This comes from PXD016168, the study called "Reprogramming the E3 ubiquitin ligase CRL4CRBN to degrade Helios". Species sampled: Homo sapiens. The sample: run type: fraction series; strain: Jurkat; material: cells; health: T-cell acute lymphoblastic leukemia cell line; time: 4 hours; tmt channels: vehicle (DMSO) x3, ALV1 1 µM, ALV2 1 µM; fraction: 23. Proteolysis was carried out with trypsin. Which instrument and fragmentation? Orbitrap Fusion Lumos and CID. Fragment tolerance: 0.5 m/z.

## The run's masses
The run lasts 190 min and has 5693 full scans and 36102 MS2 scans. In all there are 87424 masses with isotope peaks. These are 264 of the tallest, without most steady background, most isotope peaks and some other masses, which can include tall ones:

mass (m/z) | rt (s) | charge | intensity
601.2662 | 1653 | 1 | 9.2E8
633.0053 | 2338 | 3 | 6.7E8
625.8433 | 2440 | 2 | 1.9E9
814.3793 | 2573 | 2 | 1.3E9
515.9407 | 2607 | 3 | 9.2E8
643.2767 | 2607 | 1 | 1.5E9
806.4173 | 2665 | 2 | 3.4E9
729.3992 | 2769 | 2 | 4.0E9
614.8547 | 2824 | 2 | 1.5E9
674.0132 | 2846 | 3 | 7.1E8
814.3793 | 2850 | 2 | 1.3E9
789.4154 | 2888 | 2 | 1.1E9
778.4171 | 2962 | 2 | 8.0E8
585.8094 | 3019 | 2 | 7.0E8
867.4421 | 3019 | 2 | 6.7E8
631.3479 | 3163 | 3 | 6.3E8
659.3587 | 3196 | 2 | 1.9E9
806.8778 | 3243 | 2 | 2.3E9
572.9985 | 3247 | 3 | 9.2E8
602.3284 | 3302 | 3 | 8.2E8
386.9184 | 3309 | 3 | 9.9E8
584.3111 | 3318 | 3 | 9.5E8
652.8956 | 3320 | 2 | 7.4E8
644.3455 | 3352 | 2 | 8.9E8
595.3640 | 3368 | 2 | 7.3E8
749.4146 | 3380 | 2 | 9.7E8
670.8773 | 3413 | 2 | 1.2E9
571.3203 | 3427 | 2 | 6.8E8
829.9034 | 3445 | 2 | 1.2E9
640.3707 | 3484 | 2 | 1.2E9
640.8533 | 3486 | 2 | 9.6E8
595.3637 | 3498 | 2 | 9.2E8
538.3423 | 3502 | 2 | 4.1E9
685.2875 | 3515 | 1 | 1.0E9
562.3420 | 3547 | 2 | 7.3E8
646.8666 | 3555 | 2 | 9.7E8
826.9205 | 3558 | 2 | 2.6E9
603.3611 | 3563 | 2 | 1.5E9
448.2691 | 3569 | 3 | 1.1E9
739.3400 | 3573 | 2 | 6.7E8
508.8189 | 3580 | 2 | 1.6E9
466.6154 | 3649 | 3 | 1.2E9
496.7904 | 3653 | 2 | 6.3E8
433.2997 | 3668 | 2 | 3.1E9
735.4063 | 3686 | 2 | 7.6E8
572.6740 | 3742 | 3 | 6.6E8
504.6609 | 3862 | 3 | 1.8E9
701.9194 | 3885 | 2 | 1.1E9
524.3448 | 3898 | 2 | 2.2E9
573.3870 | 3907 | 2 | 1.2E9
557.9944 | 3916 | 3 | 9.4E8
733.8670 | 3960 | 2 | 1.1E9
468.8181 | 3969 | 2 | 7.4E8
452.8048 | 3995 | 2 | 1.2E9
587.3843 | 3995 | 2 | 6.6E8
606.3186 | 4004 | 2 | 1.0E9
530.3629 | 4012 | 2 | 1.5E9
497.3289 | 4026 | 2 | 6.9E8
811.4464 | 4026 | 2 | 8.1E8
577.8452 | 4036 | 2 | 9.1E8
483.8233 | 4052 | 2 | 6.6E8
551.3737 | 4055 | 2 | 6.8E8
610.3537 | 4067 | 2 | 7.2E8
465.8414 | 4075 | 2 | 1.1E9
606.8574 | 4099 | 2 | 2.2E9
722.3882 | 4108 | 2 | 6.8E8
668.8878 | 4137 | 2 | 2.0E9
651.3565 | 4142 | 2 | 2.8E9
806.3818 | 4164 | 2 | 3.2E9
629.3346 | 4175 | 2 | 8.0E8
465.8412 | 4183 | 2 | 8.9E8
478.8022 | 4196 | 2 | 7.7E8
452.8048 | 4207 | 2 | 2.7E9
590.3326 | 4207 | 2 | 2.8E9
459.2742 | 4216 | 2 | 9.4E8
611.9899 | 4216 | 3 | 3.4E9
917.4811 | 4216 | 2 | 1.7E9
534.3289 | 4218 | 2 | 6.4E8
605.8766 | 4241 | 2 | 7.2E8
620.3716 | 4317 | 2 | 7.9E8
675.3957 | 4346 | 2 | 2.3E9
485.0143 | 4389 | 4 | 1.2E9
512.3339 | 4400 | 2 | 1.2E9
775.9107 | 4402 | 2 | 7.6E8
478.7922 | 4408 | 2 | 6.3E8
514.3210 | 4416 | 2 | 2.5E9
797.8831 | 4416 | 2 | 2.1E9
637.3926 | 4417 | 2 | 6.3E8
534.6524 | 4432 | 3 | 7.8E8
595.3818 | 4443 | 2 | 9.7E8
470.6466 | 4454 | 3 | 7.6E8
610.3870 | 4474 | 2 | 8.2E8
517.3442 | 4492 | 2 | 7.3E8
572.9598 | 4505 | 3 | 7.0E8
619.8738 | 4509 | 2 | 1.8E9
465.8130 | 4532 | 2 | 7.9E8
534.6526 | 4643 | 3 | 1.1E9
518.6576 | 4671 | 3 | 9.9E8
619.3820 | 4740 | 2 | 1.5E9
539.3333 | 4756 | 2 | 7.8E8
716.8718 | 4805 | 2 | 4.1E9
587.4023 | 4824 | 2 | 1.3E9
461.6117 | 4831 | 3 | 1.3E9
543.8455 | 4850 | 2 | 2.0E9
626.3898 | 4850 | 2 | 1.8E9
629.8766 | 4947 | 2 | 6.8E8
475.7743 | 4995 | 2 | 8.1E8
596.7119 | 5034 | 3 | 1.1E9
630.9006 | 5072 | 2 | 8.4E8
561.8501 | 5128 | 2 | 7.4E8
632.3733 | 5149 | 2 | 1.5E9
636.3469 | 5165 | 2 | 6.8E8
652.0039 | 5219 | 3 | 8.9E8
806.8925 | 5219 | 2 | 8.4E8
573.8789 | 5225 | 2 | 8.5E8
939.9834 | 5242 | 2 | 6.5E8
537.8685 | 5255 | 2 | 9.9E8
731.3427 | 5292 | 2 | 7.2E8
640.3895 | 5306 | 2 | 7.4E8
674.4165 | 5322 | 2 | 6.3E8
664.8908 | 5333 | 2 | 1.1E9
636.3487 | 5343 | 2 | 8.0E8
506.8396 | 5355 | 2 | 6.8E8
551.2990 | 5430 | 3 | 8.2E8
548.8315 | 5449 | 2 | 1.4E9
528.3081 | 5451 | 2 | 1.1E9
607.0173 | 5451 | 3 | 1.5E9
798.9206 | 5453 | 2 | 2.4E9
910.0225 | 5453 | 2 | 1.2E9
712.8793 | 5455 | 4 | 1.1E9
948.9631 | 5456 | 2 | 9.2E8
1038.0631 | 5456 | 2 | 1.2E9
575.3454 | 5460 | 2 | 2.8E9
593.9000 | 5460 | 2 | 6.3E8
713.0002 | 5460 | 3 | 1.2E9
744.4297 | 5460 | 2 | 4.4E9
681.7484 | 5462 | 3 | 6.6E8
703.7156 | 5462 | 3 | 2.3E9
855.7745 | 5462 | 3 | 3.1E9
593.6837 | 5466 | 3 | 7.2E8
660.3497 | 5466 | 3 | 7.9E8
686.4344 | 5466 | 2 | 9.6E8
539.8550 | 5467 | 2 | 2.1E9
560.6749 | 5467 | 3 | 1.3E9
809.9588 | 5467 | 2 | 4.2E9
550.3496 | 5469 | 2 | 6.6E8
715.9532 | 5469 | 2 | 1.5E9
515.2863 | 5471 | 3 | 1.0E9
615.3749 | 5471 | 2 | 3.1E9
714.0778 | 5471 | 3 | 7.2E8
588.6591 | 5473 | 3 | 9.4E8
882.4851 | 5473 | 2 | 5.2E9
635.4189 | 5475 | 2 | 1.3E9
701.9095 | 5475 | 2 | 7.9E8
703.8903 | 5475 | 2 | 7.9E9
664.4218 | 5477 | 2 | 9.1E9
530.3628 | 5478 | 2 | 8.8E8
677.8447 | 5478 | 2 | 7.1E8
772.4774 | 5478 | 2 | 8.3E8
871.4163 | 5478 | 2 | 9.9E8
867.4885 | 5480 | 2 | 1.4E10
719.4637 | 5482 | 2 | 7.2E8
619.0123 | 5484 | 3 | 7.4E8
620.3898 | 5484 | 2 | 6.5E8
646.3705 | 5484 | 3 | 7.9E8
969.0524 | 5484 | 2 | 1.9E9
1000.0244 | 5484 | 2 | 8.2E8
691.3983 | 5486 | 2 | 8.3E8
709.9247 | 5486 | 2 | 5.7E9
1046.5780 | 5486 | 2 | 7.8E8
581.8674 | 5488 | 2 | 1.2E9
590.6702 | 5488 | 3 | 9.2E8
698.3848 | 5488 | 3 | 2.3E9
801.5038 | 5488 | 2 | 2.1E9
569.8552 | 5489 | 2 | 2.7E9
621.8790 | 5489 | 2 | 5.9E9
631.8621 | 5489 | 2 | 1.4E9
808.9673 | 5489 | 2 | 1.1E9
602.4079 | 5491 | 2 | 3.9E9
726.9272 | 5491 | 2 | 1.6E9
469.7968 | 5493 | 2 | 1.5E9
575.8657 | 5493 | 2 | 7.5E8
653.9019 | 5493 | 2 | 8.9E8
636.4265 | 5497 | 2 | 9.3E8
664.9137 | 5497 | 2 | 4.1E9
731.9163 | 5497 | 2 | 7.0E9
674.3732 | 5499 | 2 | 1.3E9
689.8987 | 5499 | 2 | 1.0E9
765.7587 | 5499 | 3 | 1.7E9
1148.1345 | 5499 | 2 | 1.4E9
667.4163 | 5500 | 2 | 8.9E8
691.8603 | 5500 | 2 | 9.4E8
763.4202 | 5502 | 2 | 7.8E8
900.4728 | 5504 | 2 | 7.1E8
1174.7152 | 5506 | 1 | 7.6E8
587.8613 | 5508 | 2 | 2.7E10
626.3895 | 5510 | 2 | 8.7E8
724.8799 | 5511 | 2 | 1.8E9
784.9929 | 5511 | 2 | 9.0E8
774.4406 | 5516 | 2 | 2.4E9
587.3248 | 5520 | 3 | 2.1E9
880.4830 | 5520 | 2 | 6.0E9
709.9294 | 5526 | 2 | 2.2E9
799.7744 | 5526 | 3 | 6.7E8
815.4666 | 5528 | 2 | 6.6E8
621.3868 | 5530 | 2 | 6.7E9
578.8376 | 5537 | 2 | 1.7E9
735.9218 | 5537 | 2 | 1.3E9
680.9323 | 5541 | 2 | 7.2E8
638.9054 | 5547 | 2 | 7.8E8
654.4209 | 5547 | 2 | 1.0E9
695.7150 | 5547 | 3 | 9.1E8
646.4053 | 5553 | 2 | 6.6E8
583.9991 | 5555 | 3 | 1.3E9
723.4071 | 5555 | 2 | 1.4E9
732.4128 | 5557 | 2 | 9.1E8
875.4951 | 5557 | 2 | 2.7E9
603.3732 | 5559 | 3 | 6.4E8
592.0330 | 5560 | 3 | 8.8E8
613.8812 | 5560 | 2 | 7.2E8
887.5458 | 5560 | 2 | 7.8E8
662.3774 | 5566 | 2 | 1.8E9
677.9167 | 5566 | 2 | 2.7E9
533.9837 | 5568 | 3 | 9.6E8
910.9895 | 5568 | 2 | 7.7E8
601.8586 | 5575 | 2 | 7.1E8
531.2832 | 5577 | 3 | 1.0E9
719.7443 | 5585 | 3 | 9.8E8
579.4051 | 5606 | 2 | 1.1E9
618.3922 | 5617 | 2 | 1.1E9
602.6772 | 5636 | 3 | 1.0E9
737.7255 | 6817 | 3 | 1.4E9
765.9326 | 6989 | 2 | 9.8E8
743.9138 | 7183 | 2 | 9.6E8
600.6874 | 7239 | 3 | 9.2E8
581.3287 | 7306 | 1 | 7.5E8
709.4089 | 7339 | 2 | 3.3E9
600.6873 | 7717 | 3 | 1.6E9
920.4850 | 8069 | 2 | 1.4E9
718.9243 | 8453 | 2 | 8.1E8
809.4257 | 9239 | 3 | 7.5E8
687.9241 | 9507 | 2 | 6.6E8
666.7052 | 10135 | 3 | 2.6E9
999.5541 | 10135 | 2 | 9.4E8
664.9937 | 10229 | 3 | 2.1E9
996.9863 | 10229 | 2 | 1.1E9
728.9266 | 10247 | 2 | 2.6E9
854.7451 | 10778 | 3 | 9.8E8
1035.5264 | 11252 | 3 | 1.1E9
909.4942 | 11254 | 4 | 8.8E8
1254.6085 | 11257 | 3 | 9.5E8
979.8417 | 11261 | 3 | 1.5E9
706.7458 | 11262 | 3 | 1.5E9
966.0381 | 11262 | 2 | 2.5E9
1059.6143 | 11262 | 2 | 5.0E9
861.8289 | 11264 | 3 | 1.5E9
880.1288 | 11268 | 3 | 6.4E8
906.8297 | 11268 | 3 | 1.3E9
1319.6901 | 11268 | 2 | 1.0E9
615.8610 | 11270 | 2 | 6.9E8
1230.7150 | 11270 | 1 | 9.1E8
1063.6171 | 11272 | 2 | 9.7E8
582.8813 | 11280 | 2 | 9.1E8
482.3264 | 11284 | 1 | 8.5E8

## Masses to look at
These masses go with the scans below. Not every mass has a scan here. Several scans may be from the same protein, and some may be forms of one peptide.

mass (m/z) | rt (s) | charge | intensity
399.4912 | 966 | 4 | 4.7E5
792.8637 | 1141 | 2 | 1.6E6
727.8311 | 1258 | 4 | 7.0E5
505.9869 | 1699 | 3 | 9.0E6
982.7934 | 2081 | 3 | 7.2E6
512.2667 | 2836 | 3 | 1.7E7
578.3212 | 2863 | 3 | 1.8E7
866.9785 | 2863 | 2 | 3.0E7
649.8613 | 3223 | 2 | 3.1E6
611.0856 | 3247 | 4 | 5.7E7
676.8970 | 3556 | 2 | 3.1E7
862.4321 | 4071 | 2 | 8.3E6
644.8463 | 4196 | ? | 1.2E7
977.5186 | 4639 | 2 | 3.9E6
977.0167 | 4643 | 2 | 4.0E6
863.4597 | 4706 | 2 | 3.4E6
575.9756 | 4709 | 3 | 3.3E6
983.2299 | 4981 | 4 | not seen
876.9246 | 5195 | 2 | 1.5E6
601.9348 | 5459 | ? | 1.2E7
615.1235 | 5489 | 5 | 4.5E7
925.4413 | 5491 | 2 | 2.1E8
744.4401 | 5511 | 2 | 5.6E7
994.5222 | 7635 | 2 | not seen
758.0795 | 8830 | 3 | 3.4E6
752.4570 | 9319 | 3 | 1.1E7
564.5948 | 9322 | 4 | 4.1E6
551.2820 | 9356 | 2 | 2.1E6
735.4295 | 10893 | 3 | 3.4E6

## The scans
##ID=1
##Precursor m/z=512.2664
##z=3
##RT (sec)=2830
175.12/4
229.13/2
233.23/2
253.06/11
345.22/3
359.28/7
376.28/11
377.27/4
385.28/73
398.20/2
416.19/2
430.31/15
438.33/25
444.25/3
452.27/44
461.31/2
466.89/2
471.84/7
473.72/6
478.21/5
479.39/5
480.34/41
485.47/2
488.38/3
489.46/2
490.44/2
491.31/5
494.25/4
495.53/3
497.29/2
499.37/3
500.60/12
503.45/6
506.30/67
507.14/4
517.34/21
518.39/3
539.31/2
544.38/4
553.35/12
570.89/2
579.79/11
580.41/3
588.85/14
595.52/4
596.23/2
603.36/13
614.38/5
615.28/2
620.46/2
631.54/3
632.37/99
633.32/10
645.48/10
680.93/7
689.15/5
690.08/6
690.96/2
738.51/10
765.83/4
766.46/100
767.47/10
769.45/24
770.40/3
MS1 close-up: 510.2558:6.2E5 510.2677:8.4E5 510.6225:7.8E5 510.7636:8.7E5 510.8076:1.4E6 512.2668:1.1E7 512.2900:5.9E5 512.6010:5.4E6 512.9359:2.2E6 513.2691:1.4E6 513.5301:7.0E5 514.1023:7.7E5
Fragment annotation:
| m/z | ion |
|---|---|
| 175.12 | y1 |
| 359.28 | y3 |
| 430.31 | y4 |
| 517.34 | y5 |
| 632.37 | y6 |
| 769.45 | y7 |
| 385.28 | y7++ |
| 466.89 | y8++ |
| 603.36 | b3 |
| 766.46 | b4 |
| 452.27 | b5++ |
| 553.35 | b7++ |
| 588.85 | b8++ |
| 645.48 | b9++ |
| 680.93 | b10++ |
| 499.37 | y5-H2O |
| 614.38 | y6-H2O |
| 376.28 | y7-H2O++ |
| 738.51 | a4 |
| 579.79 | y10++ or b8-H2O++ |
| 518.39 | y5 isotope |
| 615.28 | y6-H2O isotope |
| 633.32 | y6 isotope |
| 767.47 | b4 isotope |
| 770.40 | y7 isotope |
Interpretation: (tmt)-FEPYHDSALAR [99%]
Protein: Phosphatidylinositol 4,5-bisphosphate 3-kinase catalytic subunit gamma isoform (PIK3CG, P48736)

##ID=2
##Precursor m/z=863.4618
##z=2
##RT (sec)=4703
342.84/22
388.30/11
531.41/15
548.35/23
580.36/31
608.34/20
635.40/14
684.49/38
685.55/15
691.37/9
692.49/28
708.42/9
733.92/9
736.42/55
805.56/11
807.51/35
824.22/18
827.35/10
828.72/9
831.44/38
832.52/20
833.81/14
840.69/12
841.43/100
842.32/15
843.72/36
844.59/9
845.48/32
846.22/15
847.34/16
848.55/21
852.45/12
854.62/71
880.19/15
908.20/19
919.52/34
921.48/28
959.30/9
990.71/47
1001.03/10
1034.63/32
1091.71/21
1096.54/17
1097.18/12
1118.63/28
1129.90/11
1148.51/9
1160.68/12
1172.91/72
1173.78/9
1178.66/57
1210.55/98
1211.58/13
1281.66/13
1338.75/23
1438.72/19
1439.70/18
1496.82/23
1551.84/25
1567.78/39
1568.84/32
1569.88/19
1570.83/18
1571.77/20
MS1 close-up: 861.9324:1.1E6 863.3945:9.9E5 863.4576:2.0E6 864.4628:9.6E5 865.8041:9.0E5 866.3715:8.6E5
Fragment annotation:
| m/z | ion |
|---|---|
| 548.35 | y4 |
| 635.40 | y5 |
| 692.49 | y6 |
| 805.56 | y7 |
| 919.52 | y9 |
| 990.71 | y10 |
| 1118.63 | y11 |
| 1281.66 | y12 |
| 1338.75 | y13 |
| 388.30 | b2 |
| 608.34 | b4 |
| 736.42 | b5 |
| 807.51 | b6 |
| 921.48 | b8 |
| 1034.63 | b9 |
| 1091.71 | b10 |
| 1178.66 | b11 |
| 1438.72 | b13 |
| 1551.84 | b14 |
| 531.41 | y4-NH3 |
| 845.48 | y8-NH3 |
| 1160.68 | b11-H2O |
| 580.36 | a4 |
| 708.42 | a5 |
| 854.62 | precursor-H2O++ |
Interpretation: (tmt)-GTGYQAGGLGSPYLR [99%]
Protein: Uncharacterized protein C15orf39 (C15orf39, Q6ZRI6)

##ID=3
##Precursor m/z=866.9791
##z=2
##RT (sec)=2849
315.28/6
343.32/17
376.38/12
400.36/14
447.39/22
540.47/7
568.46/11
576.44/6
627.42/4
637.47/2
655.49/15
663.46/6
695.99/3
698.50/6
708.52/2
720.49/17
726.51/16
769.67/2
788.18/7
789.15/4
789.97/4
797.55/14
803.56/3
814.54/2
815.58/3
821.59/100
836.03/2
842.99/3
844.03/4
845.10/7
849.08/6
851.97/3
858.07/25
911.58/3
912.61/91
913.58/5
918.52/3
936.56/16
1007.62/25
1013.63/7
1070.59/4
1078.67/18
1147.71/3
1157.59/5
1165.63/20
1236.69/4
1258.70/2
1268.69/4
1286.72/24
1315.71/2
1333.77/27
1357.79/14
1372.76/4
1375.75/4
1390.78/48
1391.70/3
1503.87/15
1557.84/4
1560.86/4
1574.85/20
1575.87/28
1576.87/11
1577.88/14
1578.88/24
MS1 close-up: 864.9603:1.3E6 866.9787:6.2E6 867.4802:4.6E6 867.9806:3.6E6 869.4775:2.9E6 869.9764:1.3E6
Fragment annotation:
| m/z | ion |
|---|---|
| 376.38 | y1 |
| 447.39 | y2 |
| 576.44 | y3 |
| 663.46 | y4 |
| 720.49 | y5 |
| 821.59 | y6 |
| 936.56 | y7 |
| 1007.62 | y8 |
| 1078.67 | y9 |
| 1165.63 | y10 |
| 1236.69 | y11 |
| 1333.77 | y12 |
| 1390.78 | y13 |
| 695.99 | y13++ |
| 343.32 | b1 |
| 400.36 | b2 |
| 568.46 | b4 |
| 655.49 | b5 |
| 726.51 | b6 |
| 797.55 | b7 |
| 912.61 | b8 |
| 1013.63 | b9 |
| 1070.59 | b10 |
| 1157.59 | b11 |
| 1286.72 | b12 |
| 1357.79 | b13 |
| 803.56 | y6-H2O |
| 918.52 | y7-H2O |
| 1147.71 | y10-H2O |
| 1315.71 | y12-H2O |
| 1372.76 | y13-H2O |
| 637.47 | b5-H2O |
| 708.52 | b6-H2O |
| 1268.69 | b12-H2O |
| 315.28 | a1 |
| 540.47 | a4 |
| 627.42 | a5 |
| 698.50 | a6 |
| 1258.70 | a12 |
| 858.07 | precursor-H2O++ |
| 913.58 | b8 isotope |
| 1391.70 | y13 isotope |
Interpretation: (tmt)-LGPASAADTGSEAK(tmt) [99%]
Protein: Telomeric repeat-binding factor 2-interacting protein 1 (TERF2IP, Q9NYB0)

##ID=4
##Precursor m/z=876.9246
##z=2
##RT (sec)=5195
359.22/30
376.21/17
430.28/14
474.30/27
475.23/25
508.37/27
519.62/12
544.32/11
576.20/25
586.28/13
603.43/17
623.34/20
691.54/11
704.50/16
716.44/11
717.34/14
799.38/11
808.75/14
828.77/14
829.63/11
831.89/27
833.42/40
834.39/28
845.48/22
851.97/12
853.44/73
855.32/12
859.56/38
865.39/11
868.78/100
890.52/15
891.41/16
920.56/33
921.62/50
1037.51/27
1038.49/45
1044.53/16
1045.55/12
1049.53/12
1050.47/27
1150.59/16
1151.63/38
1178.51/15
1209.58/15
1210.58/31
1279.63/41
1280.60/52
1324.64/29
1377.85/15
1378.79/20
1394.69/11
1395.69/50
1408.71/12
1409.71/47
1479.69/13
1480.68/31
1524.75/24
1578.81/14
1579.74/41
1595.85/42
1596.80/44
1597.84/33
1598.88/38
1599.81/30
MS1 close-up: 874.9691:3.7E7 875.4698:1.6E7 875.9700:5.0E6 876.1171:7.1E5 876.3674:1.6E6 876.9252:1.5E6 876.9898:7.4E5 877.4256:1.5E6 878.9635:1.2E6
Fragment annotation:
| m/z | ion |
|---|---|
| 474.30 | y4 |
| 603.43 | y5 |
| 716.44 | y6 |
| 920.56 | y8 |
| 1049.53 | y9 |
| 1209.58 | y10 |
| 1394.69 | y12 |
| 359.22 | b1 |
| 430.28 | b2 |
| 544.32 | b3 |
| 704.50 | b4 |
| 833.42 | b5 |
| 890.52 | b6 |
| 1037.51 | b7 |
| 1150.59 | b8 |
| 1279.63 | b9 |
| 1408.71 | b10 |
| 1479.69 | b11 |
| 1578.81 | b12 |
| 586.28 | y5-NH3 |
| 845.48 | y7-H2O |
| 868.78 | precursor-NH3++ |
Interpretation: (tmt)-EANC(cam)EGFIEEAVR [99%]
Protein: Kelch-like protein 36 (KLHL36, Q8N4N3)

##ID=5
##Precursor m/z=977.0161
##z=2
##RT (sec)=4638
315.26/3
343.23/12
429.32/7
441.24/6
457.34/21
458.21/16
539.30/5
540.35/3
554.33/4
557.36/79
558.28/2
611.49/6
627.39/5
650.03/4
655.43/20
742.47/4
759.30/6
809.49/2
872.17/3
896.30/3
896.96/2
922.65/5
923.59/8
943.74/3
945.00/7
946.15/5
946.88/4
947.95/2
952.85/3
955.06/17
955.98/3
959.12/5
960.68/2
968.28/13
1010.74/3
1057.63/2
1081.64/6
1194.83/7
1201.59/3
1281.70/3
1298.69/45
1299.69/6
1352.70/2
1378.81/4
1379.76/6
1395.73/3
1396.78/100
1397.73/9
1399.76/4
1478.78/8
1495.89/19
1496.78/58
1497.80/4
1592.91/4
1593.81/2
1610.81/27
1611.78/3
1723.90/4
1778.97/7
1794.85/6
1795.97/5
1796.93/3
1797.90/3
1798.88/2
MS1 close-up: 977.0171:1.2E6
Fragment annotation:
| m/z | ion |
|---|---|
| 557.36 | y5 |
| 759.30 | y7 |
| 1057.63 | y10 |
| 1201.59 | y12 |
| 1298.69 | y13 |
| 650.03 | y13++ |
| 1399.76 | y14 |
| 1496.78 | y15 |
| 1610.81 | y16 |
| 457.34 | b2 |
| 554.33 | b3 |
| 655.43 | b4 |
| 809.49 | b6 |
| 1081.64 | b9 |
| 1194.83 | b10 |
| 1281.70 | b11 |
| 1396.78 | b12 |
| 1495.89 | b13 |
| 1592.91 | b14 |
| 1778.97 | b16 |
| 441.24 | y4-NH3 |
| 539.30 | y5-H2O |
| 742.47 | y7-NH3 |
| 1378.81 | b12-H2O |
| 1379.76 | b12-NH3 |
| 315.26 | a1 |
| 429.32 | a2 |
| 627.39 | a4 |
| 343.23 | b1 or y3-H2O |
| 968.28 | precursor-H2O++ |
| 558.28 | y5 isotope |
| 1299.69 | y13 isotope |
| 1397.73 | b12 isotope |
| 1497.80 | y15 isotope |
| 1611.78 | y16 isotope |
Interpretation: (tmt)-LNPTPGSNAISDVPGER [99%]
Protein: Receptor-type tyrosine-protein phosphatase C (PTPRC, P08575)

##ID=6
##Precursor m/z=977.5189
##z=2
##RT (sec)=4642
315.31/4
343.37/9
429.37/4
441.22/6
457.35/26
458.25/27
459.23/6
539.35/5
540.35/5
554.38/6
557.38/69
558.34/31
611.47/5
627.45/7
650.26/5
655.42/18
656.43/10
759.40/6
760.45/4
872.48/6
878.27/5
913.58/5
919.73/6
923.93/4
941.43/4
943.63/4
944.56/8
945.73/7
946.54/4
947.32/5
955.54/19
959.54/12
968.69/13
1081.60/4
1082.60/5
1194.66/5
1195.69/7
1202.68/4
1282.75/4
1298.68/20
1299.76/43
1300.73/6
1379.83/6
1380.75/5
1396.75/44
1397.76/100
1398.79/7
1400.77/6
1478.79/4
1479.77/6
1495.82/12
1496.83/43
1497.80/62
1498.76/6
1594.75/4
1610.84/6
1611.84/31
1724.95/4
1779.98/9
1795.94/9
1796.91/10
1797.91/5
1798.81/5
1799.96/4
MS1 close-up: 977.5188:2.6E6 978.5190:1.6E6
Compared with scan 5, the neutral mass is about 1.01 Da heavier. Recurring here: that scan's b2, b3, y5 and y7.
Fragment annotation:
| m/z | ion |
|---|---|
| 458.25 | y4 |
| 557.38 | y5 |
| 759.40 | y7 |
| 872.48 | y8 |
| 943.63 | y9 |
| 1202.68 | y12 |
| 1299.76 | y13 |
| 1400.77 | y14 |
| 1497.80 | y15 |
| 1611.84 | y16 |
| 343.37 | b1 |
| 457.35 | b2 |
| 554.38 | b3 |
| 1082.60 | b9 |
| 1195.69 | b10 |
| 1282.75 | b11 |
| 1397.76 | b12 |
| 1496.83 | b13 |
| 1779.98 | b16 |
| 441.22 | y4-NH3 |
| 539.35 | y5-H2O |
| 1594.75 | y16-NH3 |
| 1379.83 | b12-H2O |
| 1478.79 | b13-H2O |
| 315.31 | a1 |
| 429.37 | a2 |
| 627.45 | a4 |
| 655.42 | b4 or y6-NH3 |
| 968.69 | precursor-H2O++ |
| 459.23 | y4 isotope |
| 558.34 | y5 isotope |
| 1300.73 | y13 isotope |
| 1398.79 | b12 isotope |
| 1498.76 | y15 isotope |
Interpretation: (tmt)-LNPTPGSN(deam)AISDVPGER [90%]
Protein: Receptor-type tyrosine-protein phosphatase C (PTPRC, P08575)

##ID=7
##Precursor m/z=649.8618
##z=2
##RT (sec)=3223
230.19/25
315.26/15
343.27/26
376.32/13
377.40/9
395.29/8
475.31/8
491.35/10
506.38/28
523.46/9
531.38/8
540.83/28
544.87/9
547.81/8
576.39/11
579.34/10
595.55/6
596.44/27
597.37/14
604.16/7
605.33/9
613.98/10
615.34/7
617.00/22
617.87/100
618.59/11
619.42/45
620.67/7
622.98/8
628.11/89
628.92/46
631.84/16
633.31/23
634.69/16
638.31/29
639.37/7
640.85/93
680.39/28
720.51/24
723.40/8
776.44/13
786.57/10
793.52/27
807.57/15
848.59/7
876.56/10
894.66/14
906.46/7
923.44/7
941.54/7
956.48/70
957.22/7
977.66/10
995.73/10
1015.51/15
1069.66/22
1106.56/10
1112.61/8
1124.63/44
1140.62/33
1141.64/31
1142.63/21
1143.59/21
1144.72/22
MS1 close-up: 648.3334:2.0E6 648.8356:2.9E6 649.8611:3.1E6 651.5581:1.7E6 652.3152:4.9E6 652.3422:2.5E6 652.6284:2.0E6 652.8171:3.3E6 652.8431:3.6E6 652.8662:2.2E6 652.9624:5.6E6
Fragment annotation:
| m/z | ion |
|---|---|
| 579.34 | y5 |
| 680.39 | y6 |
| 793.52 | y7 |
| 956.48 | y8 |
| 343.27 | b1 |
| 506.38 | b2 |
| 619.42 | b3 |
| 720.51 | b4 |
| 807.57 | b5 |
| 894.66 | b6 |
| 995.73 | b7 |
| 1124.63 | b8 |
| 475.31 | y4-NH3 |
| 776.44 | y7-NH3 |
| 876.56 | b6-H2O |
| 977.66 | b7-H2O |
| 1106.56 | b8-H2O |
| 315.26 | a1 |
| 640.85 | precursor-H2O++ |
Interpretation: (tmt)-LYLTSSTER [99%]
Protein: Disintegrin and metalloproteinase domain-containing protein 17 (ADAM17, P78536)

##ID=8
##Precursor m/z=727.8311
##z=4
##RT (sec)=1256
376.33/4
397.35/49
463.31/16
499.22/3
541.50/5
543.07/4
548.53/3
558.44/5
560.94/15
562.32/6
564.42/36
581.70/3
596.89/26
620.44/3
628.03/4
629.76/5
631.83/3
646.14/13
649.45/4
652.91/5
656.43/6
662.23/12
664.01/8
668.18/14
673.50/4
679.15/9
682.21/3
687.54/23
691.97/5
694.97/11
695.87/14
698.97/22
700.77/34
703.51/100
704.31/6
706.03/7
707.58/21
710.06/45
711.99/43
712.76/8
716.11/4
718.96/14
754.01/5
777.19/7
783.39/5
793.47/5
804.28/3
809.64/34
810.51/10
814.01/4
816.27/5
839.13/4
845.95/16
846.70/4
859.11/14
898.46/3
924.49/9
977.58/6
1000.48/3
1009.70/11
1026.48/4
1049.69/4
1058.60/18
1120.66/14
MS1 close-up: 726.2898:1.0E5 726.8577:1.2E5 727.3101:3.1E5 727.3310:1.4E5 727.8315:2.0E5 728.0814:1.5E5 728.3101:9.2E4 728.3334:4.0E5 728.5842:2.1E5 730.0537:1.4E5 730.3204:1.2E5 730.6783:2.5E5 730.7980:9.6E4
Fragment annotation: none
Interpretation: unidentified

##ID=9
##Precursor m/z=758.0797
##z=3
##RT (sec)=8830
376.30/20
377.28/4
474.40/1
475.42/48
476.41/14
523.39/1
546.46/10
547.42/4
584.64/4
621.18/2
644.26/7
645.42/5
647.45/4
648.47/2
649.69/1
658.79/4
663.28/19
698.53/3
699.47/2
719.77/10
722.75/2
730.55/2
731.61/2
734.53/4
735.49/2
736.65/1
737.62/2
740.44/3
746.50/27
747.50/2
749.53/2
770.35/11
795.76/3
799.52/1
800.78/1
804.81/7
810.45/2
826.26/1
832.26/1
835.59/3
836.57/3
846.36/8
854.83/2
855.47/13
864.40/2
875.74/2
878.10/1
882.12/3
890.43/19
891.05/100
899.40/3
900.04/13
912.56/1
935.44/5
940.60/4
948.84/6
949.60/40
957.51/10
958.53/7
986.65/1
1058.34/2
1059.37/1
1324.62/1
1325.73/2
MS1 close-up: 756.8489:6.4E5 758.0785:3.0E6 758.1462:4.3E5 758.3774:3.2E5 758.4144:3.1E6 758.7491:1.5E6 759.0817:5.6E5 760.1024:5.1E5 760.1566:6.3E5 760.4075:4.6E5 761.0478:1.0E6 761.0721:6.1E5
Fragment annotation:
| m/z | ion |
|---|---|
| 376.30 | y1 |
| 475.42 | y2 |
| 546.46 | y3 |
| 734.53 | y5 |
| 835.59 | y6 |
| 810.45 | b5 |
| 957.51 | b6 |
| 663.28 | b10++ |
| 719.77 | b11++ |
| 770.35 | b12++ |
| 890.43 | b15-H2O++ |
| 377.28 | y1 isotope |
| 476.41 | y2 isotope |
| 735.49 | y5 isotope |
| 958.53 | b6 isotope |
Interpretation: (tmt)-NESSYFPGNVLTSTAVK(tmt) [99%]
Protein: RecQ-like DNA helicase BLM (BLM, P54132)

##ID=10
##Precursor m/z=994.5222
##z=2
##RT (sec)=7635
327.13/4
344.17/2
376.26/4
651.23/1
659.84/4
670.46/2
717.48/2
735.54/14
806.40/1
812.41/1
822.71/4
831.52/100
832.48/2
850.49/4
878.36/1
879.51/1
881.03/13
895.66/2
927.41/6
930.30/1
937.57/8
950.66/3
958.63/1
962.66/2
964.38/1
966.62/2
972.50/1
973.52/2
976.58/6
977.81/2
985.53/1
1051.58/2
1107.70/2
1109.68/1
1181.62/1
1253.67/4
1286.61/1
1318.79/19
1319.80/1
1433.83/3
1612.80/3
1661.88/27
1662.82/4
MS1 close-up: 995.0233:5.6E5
Fragment annotation:
| m/z | ion |
|---|---|
| 376.26 | y1 |
| 735.54 | y4 |
| 850.49 | y5 |
| 937.57 | y6 |
| 1107.70 | y8 |
| 1318.79 | y10 |
| 659.84 | y10++ |
| 1433.83 | y11 |
| 1661.88 | y13 |
| 831.52 | y13++ |
| 881.03 | y14++ |
| 327.13 | b3 |
| 670.46 | b6 |
| 1051.58 | b10 |
| 1253.67 | b12 |
| 1612.80 | b15 |
| 717.48 | y4-H2O |
| 822.71 | y13-H2O++ |
| 1319.80 | y10 isotope |
| 1662.82 | y13 isotope |
Interpretation: NLVPMDPNGLSDPYVK(tmt) [99%]
Protein: Protein kinase C beta type (PRKCB, P05771)

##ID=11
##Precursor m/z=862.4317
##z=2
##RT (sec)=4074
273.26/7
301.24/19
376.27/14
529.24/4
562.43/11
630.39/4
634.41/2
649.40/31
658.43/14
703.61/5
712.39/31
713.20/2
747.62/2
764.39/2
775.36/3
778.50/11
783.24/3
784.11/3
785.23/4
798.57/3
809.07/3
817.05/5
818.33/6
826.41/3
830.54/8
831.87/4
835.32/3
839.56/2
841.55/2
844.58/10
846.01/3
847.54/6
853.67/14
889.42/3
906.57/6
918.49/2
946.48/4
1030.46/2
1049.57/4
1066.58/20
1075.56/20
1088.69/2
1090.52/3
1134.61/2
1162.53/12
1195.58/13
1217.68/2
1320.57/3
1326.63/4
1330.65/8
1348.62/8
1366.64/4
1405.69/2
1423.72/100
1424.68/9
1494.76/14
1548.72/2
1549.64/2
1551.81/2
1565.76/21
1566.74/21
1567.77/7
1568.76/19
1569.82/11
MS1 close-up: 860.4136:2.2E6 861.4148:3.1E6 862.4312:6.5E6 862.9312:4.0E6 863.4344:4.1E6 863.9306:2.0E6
Fragment annotation:
| m/z | ion |
|---|---|
| 376.27 | y1 |
| 562.43 | y2 |
| 649.40 | y3 |
| 778.50 | y4 |
| 906.57 | y5 |
| 1066.58 | y6 |
| 1195.58 | y7 |
| 1326.63 | y8 |
| 1423.72 | y9 |
| 712.39 | y9++ |
| 301.24 | b1 |
| 529.24 | b3 |
| 658.43 | b4 |
| 818.33 | b5 |
| 946.48 | b6 |
| 1075.56 | b7 |
| 1162.53 | b8 |
| 1348.62 | b9 |
| 889.42 | y5-NH3 |
| 1049.57 | y6-NH3 |
| 1405.69 | y9-H2O |
| 1330.65 | b9-H2O |
| 273.26 | a1 |
| 630.39 | a4 |
| 918.49 | a6 |
| 1134.61 | a8 |
| 853.67 | precursor-H2O++ |
| 1424.68 | y9 isotope |
Interpretation: (tmt)-APMEC(cam)QESWK(tmt) [99%]
Protein: Hyaluronan mediated motility receptor (HMMR, O75330)

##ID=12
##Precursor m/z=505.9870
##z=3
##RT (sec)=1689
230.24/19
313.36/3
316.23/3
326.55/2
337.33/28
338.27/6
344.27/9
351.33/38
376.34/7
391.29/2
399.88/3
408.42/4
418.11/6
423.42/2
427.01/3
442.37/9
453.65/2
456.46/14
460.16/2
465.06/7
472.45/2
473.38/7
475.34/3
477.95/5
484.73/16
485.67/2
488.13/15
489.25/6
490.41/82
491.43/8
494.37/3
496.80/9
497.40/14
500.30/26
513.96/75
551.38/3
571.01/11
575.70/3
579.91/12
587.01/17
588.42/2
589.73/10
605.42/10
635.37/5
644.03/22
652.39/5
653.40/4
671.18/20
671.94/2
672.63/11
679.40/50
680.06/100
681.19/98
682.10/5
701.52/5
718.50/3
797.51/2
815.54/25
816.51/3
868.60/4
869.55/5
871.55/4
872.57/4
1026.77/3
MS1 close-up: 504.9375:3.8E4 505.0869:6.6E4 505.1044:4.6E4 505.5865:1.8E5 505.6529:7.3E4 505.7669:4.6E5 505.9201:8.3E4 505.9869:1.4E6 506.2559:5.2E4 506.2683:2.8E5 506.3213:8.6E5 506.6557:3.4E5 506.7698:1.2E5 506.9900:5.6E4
Fragment annotation:
| m/z | ion |
|---|---|
| 376.34 | y1 |
| 490.41 | y2 |
| 605.42 | y3 |
| 718.50 | y4 |
| 815.54 | y5 |
| 408.42 | y5++ |
| 587.01 | y6++ |
| 344.27 | b1 |
| 701.52 | b2 |
| 351.33 | b2++ |
| 456.46 | b4++ |
| 1026.77 | b5 |
| 513.96 | b5++ |
| 571.01 | b6++ |
| 472.45 | y2-H2O |
| 473.38 | y2-NH3 |
| 588.42 | y3-NH3 |
| 316.23 | a1 |
| 500.30 | precursor-H2O+++ |
| 491.43 | y2 isotope |
| 816.51 | y5 isotope |
Interpretation: (tmt)-NK(tmt)PLDNK(tmt) [99%]
Protein: E3 ubiquitin-protein ligase RBBP6 (RBBP6, Q7Z6E9)

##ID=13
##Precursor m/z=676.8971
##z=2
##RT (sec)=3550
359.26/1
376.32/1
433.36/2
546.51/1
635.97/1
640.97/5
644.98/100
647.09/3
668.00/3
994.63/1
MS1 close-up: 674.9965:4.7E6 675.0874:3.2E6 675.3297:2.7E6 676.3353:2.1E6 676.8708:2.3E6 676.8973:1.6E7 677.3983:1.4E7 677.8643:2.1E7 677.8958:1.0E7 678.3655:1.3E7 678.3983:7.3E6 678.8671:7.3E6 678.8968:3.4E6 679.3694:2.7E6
Fragment annotation:
| m/z | ion |
|---|---|
| 376.32 | y1 |
| 433.36 | y2 |
| 546.51 | y3 |
| 994.63 | y7 |
| 668.00 | precursor-H2O++ |
Interpretation: (tmt)-ESM(ox)LTLGK(tmt) [90%]
Protein: Tyrosyl-DNA phosphodiesterase 1 (TDP1, Q9NUW8)

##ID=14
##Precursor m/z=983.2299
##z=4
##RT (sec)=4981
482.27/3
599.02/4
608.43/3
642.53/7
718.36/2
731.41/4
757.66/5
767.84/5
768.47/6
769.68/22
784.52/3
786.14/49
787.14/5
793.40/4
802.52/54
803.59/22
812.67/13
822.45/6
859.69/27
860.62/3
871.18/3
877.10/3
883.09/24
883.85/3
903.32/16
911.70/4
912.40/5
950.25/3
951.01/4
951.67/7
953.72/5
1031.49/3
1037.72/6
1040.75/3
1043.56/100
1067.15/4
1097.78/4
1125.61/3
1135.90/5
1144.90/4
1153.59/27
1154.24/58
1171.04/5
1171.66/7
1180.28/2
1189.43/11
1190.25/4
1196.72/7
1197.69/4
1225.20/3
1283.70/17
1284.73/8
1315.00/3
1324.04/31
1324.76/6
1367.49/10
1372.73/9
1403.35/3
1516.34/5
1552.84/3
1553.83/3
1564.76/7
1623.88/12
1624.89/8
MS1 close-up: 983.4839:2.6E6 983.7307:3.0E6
Fragment annotation:
| m/z | ion |
|---|---|
| 608.43 | y6 |
| 786.14 | y16++ |
| 859.69 | y17++ |
| 903.32 | y18++ |
| 953.72 | y19++ |
| 1040.75 | y21++ |
| 1153.59 | y23++ |
| 769.68 | y23+++ |
| 1189.43 | y24++ |
| 1324.04 | y27++ |
| 883.09 | y27+++ |
| 1367.49 | y28++ |
| 1043.56 | y32+++ |
| 731.41 | b6 |
| 802.52 | b7 |
| 1125.61 | b10 |
| 1196.72 | b11 |
| 1283.70 | b12 |
| 1623.88 | b16 |
| 812.67 | b16++ |
| 784.52 | b7-H2O |
| 803.59 | b7 isotope |
| 1197.69 | b11 isotope |
| 1284.73 | b12 isotope |
| 1624.89 | b16 isotope |
Interpretation: (tmt)-AGQGTSAPPEASPTAAPESSTSFPPAPTSGMSHPPPAAR isolated at M+1 [30%]
Protein: UV excision repair protein RAD23 homolog A (RAD23A, P54725), if the peptide is right

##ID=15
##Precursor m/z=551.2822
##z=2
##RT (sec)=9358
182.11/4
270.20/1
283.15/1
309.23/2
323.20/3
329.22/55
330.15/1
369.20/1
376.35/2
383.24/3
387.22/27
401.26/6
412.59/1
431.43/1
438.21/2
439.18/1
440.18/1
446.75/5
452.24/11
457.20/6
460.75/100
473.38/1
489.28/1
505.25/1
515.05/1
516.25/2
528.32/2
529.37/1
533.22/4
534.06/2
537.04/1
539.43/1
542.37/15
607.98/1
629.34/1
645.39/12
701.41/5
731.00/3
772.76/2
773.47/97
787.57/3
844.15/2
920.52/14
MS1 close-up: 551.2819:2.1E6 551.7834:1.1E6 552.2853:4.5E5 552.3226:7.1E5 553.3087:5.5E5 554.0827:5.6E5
Fragment annotation:
| m/z | ion |
|---|---|
| 182.11 | y1 |
| 329.22 | y2 |
| 457.20 | y3 |
| 701.41 | y5 |
| 401.26 | b2 |
| 645.39 | b4 |
| 773.47 | b5 |
| 920.52 | b6 |
| 383.24 | b2-H2O |
| 542.37 | precursor-H2O++ |
Interpretation: (tmt)-GNPFQFY [95%]
Protein: Tyrosyl-DNA phosphodiesterase 1 (TDP1, Q9NUW8)

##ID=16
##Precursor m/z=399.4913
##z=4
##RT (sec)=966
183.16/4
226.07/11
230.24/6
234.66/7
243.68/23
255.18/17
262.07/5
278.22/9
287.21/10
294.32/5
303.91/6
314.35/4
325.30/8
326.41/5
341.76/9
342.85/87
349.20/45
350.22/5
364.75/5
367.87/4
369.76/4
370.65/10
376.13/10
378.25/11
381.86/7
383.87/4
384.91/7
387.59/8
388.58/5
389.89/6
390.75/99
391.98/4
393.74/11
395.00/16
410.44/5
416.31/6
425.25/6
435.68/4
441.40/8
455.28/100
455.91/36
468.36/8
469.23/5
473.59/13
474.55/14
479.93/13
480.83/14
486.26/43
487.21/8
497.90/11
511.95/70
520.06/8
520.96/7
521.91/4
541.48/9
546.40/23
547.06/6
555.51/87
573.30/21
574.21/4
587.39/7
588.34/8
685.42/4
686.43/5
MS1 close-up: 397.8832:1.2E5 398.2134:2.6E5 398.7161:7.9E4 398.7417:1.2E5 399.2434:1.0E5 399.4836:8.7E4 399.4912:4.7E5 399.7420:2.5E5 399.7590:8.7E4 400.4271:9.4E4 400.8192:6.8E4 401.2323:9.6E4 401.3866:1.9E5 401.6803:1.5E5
Fragment annotation:
| m/z | ion |
|---|---|
| 262.07 | y2 |
| 349.20 | y3 |
| 486.26 | y4 |
| 243.68 | y4++ |
| 573.30 | y5 |
| 287.21 | y5++ |
| 686.43 | y6 |
| 342.85 | b2++ |
| 455.28 | b4++ |
| 511.95 | b5++ |
| 555.51 | b6++ |
| 474.55 | b9+++ |
| 546.40 | b6-H2O++ |
| 350.22 | y3 isotope |
| 487.21 | y4 isotope |
| 574.21 | y5 isotope |
Interpretation: (tmt)-PK(tmt)PQLSHSSR [99%]
Protein: E3 ubiquitin-protein ligase RBBP6 (RBBP6, Q7Z6E9)

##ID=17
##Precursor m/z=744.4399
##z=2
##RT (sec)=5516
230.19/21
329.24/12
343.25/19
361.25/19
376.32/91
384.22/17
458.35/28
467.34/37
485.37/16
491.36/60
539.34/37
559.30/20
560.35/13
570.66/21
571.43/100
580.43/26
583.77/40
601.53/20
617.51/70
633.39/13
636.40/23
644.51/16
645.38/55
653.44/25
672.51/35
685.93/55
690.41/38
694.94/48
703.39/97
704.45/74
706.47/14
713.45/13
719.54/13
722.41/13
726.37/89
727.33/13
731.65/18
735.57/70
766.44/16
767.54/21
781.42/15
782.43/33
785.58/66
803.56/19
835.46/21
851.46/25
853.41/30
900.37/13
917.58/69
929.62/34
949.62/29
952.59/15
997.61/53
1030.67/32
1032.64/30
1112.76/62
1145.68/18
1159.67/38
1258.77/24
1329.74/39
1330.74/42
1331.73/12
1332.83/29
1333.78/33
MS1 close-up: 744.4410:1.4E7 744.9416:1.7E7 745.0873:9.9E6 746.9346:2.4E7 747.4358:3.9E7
Fragment annotation:
| m/z | ion |
|---|---|
| 376.32 | y1 |
| 491.36 | y2 |
| 703.39 | y4 |
| 917.58 | y6 |
| 1032.64 | y7 |
| 1145.68 | y8 |
| 343.25 | b1 |
| 571.43 | b3 |
| 672.51 | b4 |
| 785.58 | b5 |
| 997.61 | b7 |
| 1112.76 | b8 |
| 767.54 | b5-H2O |
| 644.51 | a4 |
| 735.57 | precursor-H2O++ |
Interpretation: (tmt)-LIDTIPDDK(tmt) [99%]
Protein: RecQ-like DNA helicase BLM (BLM, P54132)

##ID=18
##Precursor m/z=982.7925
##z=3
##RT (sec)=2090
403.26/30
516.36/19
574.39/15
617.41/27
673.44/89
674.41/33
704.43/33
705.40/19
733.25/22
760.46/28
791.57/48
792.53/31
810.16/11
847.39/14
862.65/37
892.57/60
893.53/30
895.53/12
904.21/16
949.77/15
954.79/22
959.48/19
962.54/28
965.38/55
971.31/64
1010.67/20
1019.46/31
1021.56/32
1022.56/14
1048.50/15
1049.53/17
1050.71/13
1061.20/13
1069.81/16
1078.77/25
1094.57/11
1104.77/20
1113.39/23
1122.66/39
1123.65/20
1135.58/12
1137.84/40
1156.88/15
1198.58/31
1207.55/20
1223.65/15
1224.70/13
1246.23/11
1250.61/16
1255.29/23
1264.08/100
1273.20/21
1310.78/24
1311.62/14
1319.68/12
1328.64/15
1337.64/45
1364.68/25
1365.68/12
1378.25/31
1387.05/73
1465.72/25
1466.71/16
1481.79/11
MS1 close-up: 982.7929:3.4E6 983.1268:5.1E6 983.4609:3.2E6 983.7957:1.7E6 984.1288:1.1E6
Fragment annotation:
| m/z | ion |
|---|---|
| 403.26 | y3 |
| 516.36 | y4 |
| 617.41 | y5 |
| 704.43 | y6 |
| 791.57 | y7 |
| 892.57 | y8 |
| 1021.56 | y9 |
| 1122.66 | y10 |
| 1223.65 | y11 |
| 1310.78 | y12 |
| 1481.79 | y14 |
| 1137.84 | y22++ |
| 574.39 | b3 |
| 673.44 | b4 |
| 760.46 | b5 |
| 847.39 | b6 |
| 1048.50 | b8 |
| 1135.58 | b9 |
| 1250.61 | b10 |
| 1364.68 | b11 |
| 1465.72 | b12 |
| 862.65 | b15++ |
| 1078.77 | b19++ |
| 1387.05 | b25++ |
| 810.16 | b14-H2O++ |
| 674.41 | b4 isotope |
| 705.40 | y6 isotope |
| 792.53 | y7 isotope |
| 893.53 | y8 isotope |
| 1022.56 | y9 isotope |
| 1123.65 | y10 isotope |
| 1224.70 | y11 isotope |
| 1311.62 | y12 isotope |
| 1365.68 | b11 isotope |
| 1466.71 | b12 isotope |
Interpretation: (tmt)-NETVSSNSSN(deam)NTGNSTTETSSTLEVR [50%] or (tmt)-NETVSSN(deam)SSNNTGNSTTETSSTLEVR [35%] or (tmt)-NETVSSNSSNN(deam)TGNSTTETSSTLEVR [15%]
The peaks do not settle the modification site.
Protein: Spermatid perinuclear RNA-binding protein (STRBP, Q96SI9)

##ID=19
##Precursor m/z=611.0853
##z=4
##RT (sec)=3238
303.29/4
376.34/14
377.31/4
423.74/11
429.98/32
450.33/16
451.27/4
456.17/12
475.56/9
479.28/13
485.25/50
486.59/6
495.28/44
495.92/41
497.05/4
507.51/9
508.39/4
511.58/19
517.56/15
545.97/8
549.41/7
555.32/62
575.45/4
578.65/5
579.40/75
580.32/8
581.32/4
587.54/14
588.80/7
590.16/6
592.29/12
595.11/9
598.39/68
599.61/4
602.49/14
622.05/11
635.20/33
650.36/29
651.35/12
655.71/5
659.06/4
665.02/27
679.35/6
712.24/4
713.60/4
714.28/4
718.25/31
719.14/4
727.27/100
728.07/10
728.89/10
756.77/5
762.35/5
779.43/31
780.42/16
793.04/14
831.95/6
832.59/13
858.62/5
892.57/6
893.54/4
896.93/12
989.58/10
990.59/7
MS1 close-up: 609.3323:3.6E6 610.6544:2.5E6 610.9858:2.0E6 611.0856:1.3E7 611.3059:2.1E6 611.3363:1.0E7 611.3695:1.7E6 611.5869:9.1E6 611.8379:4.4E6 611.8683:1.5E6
Fragment annotation:
| m/z | ion |
|---|---|
| 303.29 | y2 |
| 450.33 | y3 |
| 579.40 | y4 |
| 650.36 | y5 |
| 779.43 | y6 |
| 892.57 | y7 |
| 989.58 | y8 |
| 495.28 | y8++ |
| 858.62 | b3 |
| 429.98 | b3++ |
| 635.20 | b7++ |
| 456.17 | b8+++ |
| 727.27 | b9++ |
| 485.25 | b9+++ |
| 517.56 | b10+++ |
| 831.95 | b11++ |
| 555.32 | b11+++ |
| 896.93 | b12++ |
| 598.39 | b12+++ |
| 622.05 | b13+++ |
| 665.02 | b14+++ |
| 587.54 | y10++ or b1 |
| 451.27 | y3 isotope |
| 580.32 | y4 isotope |
| 651.35 | y5 isotope |
| 780.42 | y6 isotope |
| 893.54 | y7 isotope |
| 990.59 | y8 isotope |
Interpretation: (tmt)-K(tmt)RDPPSEPSPLEAEFQR [99%]
Protein: Receptor-type tyrosine-protein phosphatase C (PTPRC, P08575)

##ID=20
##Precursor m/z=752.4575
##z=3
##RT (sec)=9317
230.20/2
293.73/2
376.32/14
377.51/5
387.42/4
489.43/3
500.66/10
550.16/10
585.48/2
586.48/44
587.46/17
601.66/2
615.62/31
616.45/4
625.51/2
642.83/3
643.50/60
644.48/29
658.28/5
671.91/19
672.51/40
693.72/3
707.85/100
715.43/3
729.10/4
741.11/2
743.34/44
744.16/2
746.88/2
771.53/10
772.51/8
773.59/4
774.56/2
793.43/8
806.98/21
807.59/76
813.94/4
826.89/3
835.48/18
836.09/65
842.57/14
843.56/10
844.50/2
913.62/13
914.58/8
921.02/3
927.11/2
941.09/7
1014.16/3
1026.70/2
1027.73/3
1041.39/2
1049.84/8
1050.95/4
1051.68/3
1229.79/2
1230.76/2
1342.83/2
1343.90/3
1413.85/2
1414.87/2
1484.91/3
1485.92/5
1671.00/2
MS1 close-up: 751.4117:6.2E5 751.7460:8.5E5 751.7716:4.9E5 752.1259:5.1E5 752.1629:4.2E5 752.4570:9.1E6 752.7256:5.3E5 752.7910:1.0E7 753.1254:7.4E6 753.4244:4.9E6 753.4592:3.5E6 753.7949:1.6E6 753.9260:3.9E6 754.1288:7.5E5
Fragment annotation:
| m/z | ion |
|---|---|
| 376.32 | y1 |
| 489.43 | y2 |
| 586.48 | y3 |
| 643.50 | y4 |
| 771.53 | y5 |
| 842.57 | y6 |
| 913.62 | y7 |
| 1026.70 | y8 |
| 693.72 | y11++ |
| 773.59 | b2 |
| 387.42 | b2++ |
| 500.66 | b4++ |
| 550.16 | b5++ |
| 1229.79 | b6 |
| 615.62 | b6++ |
| 1342.83 | b7 |
| 671.91 | b7++ |
| 1413.85 | b8 |
| 707.85 | b8++ |
| 1484.91 | b9 |
| 743.34 | b9++ |
| 806.98 | b10++ |
| 835.48 | b11++ |
| 625.51 | y4-H2O |
| 377.51 | y1 isotope |
| 587.46 | y3 isotope |
| 644.48 | y4 isotope |
| 774.56 | b2 isotope |
| 914.58 | y7 isotope |
Interpretation: (tmt)-WK(tmt)PEVMIAAQGPLK(tmt) [99%]
Protein: Receptor-type tyrosine-protein phosphatase C (PTPRC, P08575)

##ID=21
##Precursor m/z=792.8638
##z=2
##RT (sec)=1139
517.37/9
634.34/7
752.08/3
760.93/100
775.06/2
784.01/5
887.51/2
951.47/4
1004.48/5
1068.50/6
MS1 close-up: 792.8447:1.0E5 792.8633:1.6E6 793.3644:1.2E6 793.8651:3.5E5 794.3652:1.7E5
Fragment annotation:
| m/z | ion |
|---|---|
| 517.37 | y4 |
| 951.47 | y8 |
| 634.34 | b3 |
| 1068.50 | b7 |
| 784.01 | precursor-H2O++ |
Interpretation: (tmt)-EC(cam)DTM(ox)ADTLQR [60%]
Protein: RecQ-like DNA helicase BLM (BLM, P54132), if the peptide is right

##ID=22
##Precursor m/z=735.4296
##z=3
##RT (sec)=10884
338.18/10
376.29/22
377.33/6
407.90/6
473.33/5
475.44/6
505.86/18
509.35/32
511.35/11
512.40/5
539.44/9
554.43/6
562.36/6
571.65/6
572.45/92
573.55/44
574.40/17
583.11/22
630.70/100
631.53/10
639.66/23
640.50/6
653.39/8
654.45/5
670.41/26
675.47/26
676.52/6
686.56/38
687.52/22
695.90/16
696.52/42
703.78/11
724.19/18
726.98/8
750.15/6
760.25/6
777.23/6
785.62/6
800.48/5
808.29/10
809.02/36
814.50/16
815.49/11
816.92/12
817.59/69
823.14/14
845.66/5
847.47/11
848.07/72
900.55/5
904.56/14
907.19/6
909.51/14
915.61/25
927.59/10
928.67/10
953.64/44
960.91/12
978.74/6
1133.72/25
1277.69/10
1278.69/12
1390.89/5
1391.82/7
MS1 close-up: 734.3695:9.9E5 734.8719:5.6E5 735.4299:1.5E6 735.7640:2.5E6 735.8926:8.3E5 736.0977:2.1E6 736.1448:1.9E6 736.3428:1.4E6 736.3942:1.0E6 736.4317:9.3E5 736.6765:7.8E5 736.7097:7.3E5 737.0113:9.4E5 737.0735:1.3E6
Fragment annotation:
| m/z | ion |
|---|---|
| 376.29 | y1 |
| 475.44 | y2 |
| 572.45 | y3 |
| 686.56 | y4 |
| 814.50 | y5 |
| 407.90 | y5++ |
| 927.59 | y6 |
| 571.65 | y8++ |
| 845.66 | b6 |
| 583.11 | b9++ |
| 1277.69 | b10 |
| 639.66 | b10++ |
| 1390.89 | b11 |
| 695.90 | b11++ |
| 760.25 | b12++ |
| 816.92 | b13++ |
| 554.43 | y3-H2O |
| 909.51 | y6-H2O |
| 562.36 | y8-H2O++ |
| 630.70 | b10-H2O++ |
| 904.56 | a7 |
| 377.33 | y1 isotope |
| 573.55 | y3 isotope |
| 687.52 | y4 isotope |
| 815.49 | y5 isotope |
Interpretation: (tmt)-STSLLNSMTIIQNPVK(tmt) [99%]
Protein: Inositol hexakisphosphate and diphosphoinositol-pentakisphosphate kinase 1 (PPIP5K1, Q6PFW1)

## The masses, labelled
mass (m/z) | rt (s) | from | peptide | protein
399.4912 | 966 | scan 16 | (tmt)-PK(tmt)PQLSHSSR | RBBP6
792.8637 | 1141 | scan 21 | (tmt)-EC(cam)DTM(ox)ADTLQR (uncertain) | BLM, if the peptide is right
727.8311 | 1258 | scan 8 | unassigned | -
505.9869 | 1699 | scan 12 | (tmt)-NK(tmt)PLDNK(tmt) | RBBP6
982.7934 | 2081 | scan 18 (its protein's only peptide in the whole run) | (tmt)-NETVSSNSSN(deam)NTGNSTTETSSTLEVR (site uncertain) | STRBP (rests on one peptide)
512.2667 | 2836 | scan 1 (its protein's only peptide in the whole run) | (tmt)-FEPYHDSALAR | PIK3CG (rests on one peptide)
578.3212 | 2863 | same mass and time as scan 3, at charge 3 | (tmt)-LGPASAADTGSEAK(tmt) | TERF2IP
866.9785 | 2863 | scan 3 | (tmt)-LGPASAADTGSEAK(tmt) | TERF2IP
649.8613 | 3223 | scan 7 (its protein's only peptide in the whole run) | (tmt)-LYLTSSTER | ADAM17 (rests on one peptide)
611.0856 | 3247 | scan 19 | (tmt)-K(tmt)RDPPSEPSPLEAEFQR | PTPRC
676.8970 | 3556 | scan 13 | (tmt)-ESM(ox)LTLGK(tmt) | TDP1
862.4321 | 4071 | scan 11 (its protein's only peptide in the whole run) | (tmt)-APMEC(cam)QESWK(tmt) | HMMR (rests on one peptide)
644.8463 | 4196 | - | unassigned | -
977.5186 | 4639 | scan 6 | (tmt)-LNPTPGSN(deam)AISDVPGER | PTPRC
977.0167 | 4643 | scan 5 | (tmt)-LNPTPGSNAISDVPGER | PTPRC
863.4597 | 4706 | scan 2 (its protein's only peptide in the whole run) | (tmt)-GTGYQAGGLGSPYLR | C15orf39 (rests on one peptide)
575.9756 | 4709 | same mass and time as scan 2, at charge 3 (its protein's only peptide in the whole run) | (tmt)-GTGYQAGGLGSPYLR | C15orf39 (rests on one peptide)
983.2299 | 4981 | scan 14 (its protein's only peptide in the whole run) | (tmt)-AGQGTSAPPEASPTAAPESSTSFPPAPTSGMSHPPPAAR isolated at M+1 (only a guess) | RAD23A, if the peptide is right (rests on one peptide)
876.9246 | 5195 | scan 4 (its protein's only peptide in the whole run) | (tmt)-EANC(cam)EGFIEEAVR | KLHL36 (rests on one peptide)
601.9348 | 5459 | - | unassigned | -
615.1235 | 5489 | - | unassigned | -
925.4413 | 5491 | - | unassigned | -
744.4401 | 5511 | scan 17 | (tmt)-LIDTIPDDK(tmt) | BLM
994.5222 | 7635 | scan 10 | NLVPMDPNGLSDPYVK(tmt) | PRKCB
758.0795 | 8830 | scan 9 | (tmt)-NESSYFPGNVLTSTAVK(tmt) | BLM
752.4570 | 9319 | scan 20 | (tmt)-WK(tmt)PEVMIAAQGPLK(tmt) | PTPRC
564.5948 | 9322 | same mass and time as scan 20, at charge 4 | (tmt)-WK(tmt)PEVMIAAQGPLK(tmt) | PTPRC
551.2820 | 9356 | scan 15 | (tmt)-GNPFQFY | TDP1
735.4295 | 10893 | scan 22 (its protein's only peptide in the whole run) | (tmt)-STSLLNSMTIIQNPVK(tmt) | PPIP5K1 (rests on one peptide)

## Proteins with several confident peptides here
- Scans 5, 6, 19 and 20: 3 peptides of Receptor-type tyrosine-protein phosphatase C (PTPRC, P08575). These scans cover residues 136-152, 934-950 and 1027-1040 of its 1306 residues.
- Scans 9 and 17: 2 peptides of RecQ-like DNA helicase BLM (BLM, P54132). These scans cover residues 382-390 and 515-531 of its 1417 residues. Scan 21 may belong here too.
- Scans 12 and 16: 2 peptides of E3 ubiquitin-protein ligase RBBP6 (RBBP6, Q7Z6E9). These scans cover residues 1137-1143 and 1614-1623 of its 1792 residues.
- Scans 13 and 15: 2 peptides of Tyrosyl-DNA phosphodiesterase 1 (TDP1, Q9NUW8). These scans cover residues 161-167 and 418-425 of its 608 residues.